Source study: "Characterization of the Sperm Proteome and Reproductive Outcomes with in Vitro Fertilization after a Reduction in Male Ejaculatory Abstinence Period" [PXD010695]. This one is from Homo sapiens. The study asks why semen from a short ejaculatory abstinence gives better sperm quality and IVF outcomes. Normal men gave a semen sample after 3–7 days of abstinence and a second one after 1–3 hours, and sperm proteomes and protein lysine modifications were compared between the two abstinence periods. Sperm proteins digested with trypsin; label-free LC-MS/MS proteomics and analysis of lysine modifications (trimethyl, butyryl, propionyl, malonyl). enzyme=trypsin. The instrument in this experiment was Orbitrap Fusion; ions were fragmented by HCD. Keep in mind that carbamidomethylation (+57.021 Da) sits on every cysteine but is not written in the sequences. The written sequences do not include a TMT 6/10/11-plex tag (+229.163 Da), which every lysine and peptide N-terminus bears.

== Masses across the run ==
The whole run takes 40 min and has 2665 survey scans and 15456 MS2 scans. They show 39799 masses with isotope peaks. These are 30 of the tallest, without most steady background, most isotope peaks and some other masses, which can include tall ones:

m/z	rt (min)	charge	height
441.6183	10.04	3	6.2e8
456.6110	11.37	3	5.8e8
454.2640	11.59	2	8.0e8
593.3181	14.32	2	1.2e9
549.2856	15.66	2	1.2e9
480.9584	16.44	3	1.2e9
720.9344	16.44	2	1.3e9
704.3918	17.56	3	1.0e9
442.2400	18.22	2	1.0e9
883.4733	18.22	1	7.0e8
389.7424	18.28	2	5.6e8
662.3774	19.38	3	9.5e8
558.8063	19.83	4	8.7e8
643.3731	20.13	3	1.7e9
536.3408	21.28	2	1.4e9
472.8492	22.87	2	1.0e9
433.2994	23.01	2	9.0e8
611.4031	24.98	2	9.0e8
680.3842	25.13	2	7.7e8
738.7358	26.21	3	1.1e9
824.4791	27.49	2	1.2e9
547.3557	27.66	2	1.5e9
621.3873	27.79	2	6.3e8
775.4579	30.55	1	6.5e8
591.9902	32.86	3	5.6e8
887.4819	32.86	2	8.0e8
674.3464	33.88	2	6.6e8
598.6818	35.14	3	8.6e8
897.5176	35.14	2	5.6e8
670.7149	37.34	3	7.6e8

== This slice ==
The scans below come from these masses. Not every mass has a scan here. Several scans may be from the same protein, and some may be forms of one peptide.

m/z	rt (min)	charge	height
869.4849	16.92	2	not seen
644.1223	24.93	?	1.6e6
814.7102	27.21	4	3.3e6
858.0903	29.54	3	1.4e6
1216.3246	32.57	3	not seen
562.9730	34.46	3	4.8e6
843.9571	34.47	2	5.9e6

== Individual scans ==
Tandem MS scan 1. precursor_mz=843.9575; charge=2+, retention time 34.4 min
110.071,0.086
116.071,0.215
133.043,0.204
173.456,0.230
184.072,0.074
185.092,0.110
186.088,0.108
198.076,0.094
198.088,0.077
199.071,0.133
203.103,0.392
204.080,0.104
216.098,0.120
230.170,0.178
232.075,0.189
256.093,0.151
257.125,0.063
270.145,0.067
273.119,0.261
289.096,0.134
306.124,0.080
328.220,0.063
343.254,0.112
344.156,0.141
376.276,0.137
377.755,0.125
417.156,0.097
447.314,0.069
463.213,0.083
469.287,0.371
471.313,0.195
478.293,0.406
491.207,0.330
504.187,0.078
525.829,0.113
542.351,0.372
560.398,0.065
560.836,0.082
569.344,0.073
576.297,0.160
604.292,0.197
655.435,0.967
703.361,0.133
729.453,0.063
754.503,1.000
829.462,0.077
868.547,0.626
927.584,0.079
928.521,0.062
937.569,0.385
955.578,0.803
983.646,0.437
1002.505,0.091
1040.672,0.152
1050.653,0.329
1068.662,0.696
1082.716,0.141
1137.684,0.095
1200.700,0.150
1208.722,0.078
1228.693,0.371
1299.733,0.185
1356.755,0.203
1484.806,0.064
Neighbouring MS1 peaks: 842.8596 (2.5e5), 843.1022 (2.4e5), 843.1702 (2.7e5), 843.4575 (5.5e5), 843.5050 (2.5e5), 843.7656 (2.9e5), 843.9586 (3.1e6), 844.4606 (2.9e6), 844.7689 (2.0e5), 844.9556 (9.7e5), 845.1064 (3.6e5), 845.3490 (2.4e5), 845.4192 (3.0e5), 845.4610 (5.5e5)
Fragment matches: y1 116.071, immonium C(cam) 133.043, y2-H2O 185.092, internal GQ 186.088, internal QS-H2O 198.088, y2 203.103, internal CA-CO 204.080, internal QS 216.098, tag ion 230.170, internal CA 232.075, internal AGQ 257.125, internal GQS 273.119, internal CAG 289.096, b1 343.254, internal AGQS 344.156, internal CAGQ 417.156, b2 471.313, b3 542.351, b4 655.435, b5 754.503, b6 868.547, a7 927.584, b7-H2O 937.569, b7 955.578, a8 1040.672, b8-H2O 1050.653, b8 1068.662, a9 1200.700, b9 1228.693, b10 1299.733, b11 1356.755, b12 1484.806
Candidate sequences: {"LQALVNSLCAGQSP": "very strong"}
Protein: Nicotinate phosphoribosyltransferase (NAPRT, Q6XQN6)

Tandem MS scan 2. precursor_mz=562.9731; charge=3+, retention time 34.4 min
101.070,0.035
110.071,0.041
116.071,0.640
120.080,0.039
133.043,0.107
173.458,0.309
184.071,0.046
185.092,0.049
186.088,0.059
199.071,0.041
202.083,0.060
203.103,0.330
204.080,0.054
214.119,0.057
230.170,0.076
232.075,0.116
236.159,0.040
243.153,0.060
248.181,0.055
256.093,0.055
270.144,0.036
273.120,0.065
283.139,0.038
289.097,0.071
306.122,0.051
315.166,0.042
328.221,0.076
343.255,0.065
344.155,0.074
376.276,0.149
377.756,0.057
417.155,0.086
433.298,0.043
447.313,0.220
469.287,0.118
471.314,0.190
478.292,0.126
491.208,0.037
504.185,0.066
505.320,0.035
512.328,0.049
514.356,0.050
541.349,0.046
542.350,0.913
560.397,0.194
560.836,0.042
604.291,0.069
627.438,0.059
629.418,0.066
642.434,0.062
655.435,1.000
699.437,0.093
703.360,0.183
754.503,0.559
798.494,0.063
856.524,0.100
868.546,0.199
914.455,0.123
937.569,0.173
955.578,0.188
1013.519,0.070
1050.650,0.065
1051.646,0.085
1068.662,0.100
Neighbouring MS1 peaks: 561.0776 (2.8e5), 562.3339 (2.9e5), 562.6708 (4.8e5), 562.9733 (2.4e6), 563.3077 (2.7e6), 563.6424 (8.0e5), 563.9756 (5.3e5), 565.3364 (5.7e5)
Same neutral mass as scan 1, at another charge and at about the same time. Shared peaks include scan 1's b3, b4, b5, b6, b7, b8, y1 and y2.
Fragment matches: immonium Q 101.070, y1 116.071, immonium C(cam) 133.043, internal NS-H2O 184.071, y2-H2O 185.092, internal GQ 186.088, internal NS 202.083, y2 203.103, internal CA-CO 204.080, internal VN 214.119, tag ion 230.170, internal CA 232.075, internal GQS 273.120, internal CAG 289.097, internal NSL 315.166, b1 343.255, internal AGQS 344.155, internal CAGQ 417.155, b2 471.314, a3 514.356, b3 542.350, a4 627.438, b4 655.435, b5 754.503, b6 868.546, b7-H2O 937.569, b7 955.578, b8-H2O 1050.650, b8-H2O M+1 1051.646, b8 1068.662
Candidate sequences: {"LQALVNSLCAGQSP": "very strong"}
Protein: Nicotinate phosphoribosyltransferase (NAPRT, Q6XQN6)

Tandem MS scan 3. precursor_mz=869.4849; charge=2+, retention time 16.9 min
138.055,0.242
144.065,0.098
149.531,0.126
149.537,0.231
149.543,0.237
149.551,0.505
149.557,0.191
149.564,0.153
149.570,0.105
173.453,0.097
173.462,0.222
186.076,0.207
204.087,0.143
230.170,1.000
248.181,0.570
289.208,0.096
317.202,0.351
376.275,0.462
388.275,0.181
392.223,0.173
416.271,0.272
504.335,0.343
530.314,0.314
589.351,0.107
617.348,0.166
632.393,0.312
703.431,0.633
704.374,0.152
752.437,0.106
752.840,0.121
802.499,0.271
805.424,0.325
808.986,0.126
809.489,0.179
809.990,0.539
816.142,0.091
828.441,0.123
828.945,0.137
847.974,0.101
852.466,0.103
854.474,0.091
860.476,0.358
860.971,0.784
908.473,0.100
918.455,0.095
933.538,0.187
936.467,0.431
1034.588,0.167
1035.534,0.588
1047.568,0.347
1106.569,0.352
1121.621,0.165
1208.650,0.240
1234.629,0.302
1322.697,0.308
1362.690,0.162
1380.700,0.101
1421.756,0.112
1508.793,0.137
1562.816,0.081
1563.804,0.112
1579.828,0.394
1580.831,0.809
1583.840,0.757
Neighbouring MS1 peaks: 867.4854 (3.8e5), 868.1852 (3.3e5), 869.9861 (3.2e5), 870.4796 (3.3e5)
Fragment matches: tag ion 230.170, a1 289.208, b1 317.202, y1 376.275, a2 388.275, b2 416.271, y2 504.335, b3 530.314, a4 589.351, b4 617.348, y3 632.393, y4 703.431, b5 704.374, y5 802.499, b6 805.424, parent-H2O^2 860.476, parent-NH3^2 860.971, a7 908.473, b7-H2O 918.455, y6 933.538, b7 936.467, y7 1034.588, b8 1035.534, b9 1106.569, y8 1121.621, y9 1208.650, b10 1234.629, y10 1322.697, b11 1362.690, y11 1421.756
Candidate sequences: {"SVNSSTMVAQQK": "very strong"}
Protein: Septin-7 (SEPTIN7, Q16181)

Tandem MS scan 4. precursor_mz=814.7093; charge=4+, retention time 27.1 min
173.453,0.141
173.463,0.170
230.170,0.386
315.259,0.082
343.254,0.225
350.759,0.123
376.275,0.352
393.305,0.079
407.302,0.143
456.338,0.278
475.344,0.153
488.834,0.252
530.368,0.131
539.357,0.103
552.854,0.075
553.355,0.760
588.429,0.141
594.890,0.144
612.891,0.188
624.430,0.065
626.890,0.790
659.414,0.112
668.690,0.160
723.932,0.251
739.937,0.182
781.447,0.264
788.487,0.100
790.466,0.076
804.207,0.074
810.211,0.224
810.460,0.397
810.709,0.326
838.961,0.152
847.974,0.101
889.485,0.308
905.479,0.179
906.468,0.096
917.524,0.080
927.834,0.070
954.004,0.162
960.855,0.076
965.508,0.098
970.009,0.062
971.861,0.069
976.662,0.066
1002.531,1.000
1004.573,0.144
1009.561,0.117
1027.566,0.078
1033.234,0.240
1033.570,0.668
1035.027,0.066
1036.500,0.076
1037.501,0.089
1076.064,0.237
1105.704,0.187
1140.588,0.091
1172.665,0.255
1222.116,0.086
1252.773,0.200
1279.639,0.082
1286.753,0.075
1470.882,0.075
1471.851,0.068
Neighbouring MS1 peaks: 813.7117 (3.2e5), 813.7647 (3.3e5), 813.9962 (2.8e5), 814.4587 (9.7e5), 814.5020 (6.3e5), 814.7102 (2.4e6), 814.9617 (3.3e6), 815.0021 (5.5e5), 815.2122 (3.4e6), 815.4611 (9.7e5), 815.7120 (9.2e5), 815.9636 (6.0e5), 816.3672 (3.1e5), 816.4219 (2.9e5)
Fragment matches: tag ion 230.170, a1 315.259, b1 343.254, b2^2 350.759, y1 376.275, b3^2 407.302, y2 475.344, b4^2 488.834, y5^2 530.368, b5^2 553.355, y3 588.429, y6^2 594.890, b6^2 626.890, y7^2 659.414, y13^3 668.690, y8^2 723.932, b8^2 739.937, y9^2 781.447, b9^2 790.466, parent-H2O^4 810.211, parent-NH3^4 810.460, parent-NH3^4 M+1 810.709, y10^2 838.961, b10^2 847.974, y11^2 889.485, b17^3 927.834, y12^2 954.004, b18^3 960.855, b12^2 970.009, y18^3 971.861, b4 976.662, y13^2 1002.531, y14^2 1076.064, b5 1105.704, y15^2 1140.588, y16^2 1222.116, b6 1252.773
Candidate sequences: {"IKIYEFPETDDEEENKLVK": "very strong"}
Protein: Septin-7 (SEPTIN7, Q16181)

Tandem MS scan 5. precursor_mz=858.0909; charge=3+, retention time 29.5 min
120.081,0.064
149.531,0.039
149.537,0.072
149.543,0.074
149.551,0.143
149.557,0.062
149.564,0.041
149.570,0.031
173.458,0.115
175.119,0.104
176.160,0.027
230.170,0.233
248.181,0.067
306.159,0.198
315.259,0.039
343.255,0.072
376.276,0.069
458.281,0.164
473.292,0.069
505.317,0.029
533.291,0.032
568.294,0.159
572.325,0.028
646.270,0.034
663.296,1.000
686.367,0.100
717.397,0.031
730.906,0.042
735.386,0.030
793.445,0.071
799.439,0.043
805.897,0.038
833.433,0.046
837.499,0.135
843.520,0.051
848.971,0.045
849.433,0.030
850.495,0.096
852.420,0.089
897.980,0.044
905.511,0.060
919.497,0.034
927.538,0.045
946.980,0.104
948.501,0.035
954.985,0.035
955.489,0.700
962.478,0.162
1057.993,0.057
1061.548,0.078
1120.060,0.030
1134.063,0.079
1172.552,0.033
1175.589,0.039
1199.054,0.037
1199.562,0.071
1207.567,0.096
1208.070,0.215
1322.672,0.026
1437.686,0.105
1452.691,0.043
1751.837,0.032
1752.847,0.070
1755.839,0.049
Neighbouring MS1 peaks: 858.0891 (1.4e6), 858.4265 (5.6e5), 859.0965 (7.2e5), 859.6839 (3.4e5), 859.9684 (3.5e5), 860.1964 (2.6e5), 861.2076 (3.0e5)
Fragment matches: immonium F 120.081, y1 175.119, tag ion 230.170, y2 306.159, a1 315.259, b1 343.255, b2 458.281, internal DK 473.292, y7^2 568.294, b3 572.325, y5-NH3 646.270, y5 663.296, b4 686.367, internal FDKD 735.386, y11^2 805.897, b5 833.433, parent-NH3^3 852.420, b11^2 897.980, b12-NH3^2 946.980, b12^2 955.489, b6 962.478, y15^2 1057.993, b7 1061.548, b15^2 1134.063, b8 1175.589, b10 1437.686
Candidate sequences: {"LDNNFEVNFDKDPMEMR": "very strong"}
Protein: Intermembrane lipid transfer protein VPS13C (VPS13C, Q709C8)

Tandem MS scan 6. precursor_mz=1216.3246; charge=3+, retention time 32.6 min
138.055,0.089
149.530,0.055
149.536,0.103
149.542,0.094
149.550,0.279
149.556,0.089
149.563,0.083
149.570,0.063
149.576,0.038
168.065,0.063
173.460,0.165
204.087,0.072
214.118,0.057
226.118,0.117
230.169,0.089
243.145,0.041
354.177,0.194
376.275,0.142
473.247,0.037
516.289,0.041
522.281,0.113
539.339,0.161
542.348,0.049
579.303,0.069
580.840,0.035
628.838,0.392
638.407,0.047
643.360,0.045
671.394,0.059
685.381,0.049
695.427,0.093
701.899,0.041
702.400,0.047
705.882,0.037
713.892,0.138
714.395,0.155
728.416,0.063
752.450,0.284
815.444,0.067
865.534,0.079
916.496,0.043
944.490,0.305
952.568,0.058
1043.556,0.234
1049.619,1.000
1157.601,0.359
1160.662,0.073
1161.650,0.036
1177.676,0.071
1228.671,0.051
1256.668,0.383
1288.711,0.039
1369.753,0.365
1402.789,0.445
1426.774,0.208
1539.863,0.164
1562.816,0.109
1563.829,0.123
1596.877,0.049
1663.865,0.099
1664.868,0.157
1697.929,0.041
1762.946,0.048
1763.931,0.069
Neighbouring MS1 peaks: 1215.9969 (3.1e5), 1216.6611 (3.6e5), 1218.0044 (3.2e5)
Fragment matches: internal VN 214.118, internal PQ 226.118, tag ion 230.169, internal PQQ 354.177, y1 376.275, y2 539.339, b3 542.348, y3 638.407, b4 671.394, y4 695.427, y11^2 701.899, y11^2 M+1 702.400, b5 728.416, y5 752.450, b6 815.444, y6 865.534, a7 916.496, b7 944.490, y7 952.568, b8 1043.556, y8 1049.619, b9 1157.601, y9-NH3 1160.662, y9 1177.676, a10 1228.671, b10 1256.668, y10-NH3 1288.711, b11 1369.753, y11 1402.789, b12 1426.774, b13 1539.863, y12 1562.816, y12 M+1 1563.829, b14 1596.877, y13 1663.865, y13 M+1 1664.868, b15 1697.929, y14 1762.946
Candidate sequences: {"LAQEGSEVNVIGIGTSVVTCPQQPSLGGVYK at M+1": "very strong"}
Protein: Nicotinate phosphoribosyltransferase (NAPRT, Q6XQN6)

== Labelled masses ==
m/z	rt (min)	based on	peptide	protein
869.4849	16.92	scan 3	SVNSSTMVAQQK	SEPTIN7
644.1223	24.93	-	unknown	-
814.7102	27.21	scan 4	IKIYEFPETDDEEENKLVK	SEPTIN7
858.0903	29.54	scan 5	LDNNFEVNFDKDPMEMR	VPS13C
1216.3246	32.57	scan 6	LAQEGSEVNVIGIGTSVVTCPQQPSLGGVYK at M+1	NAPRT
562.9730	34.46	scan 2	LQALVNSLCAGQSP	NAPRT
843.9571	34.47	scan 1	LQALVNSLCAGQSP	NAPRT

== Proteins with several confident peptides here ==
- Scans 1, 2 and 6: 2 peptides of Nicotinate phosphoribosyltransferase (NAPRT, Q6XQN6). These scans cover residues 366-396 and 525-538 of its 538 residues.
- Scans 3 and 4: 2 peptides of Septin-7 (SEPTIN7, Q16181). These scans cover residues 14-25 and 220-238 of its 437 residues.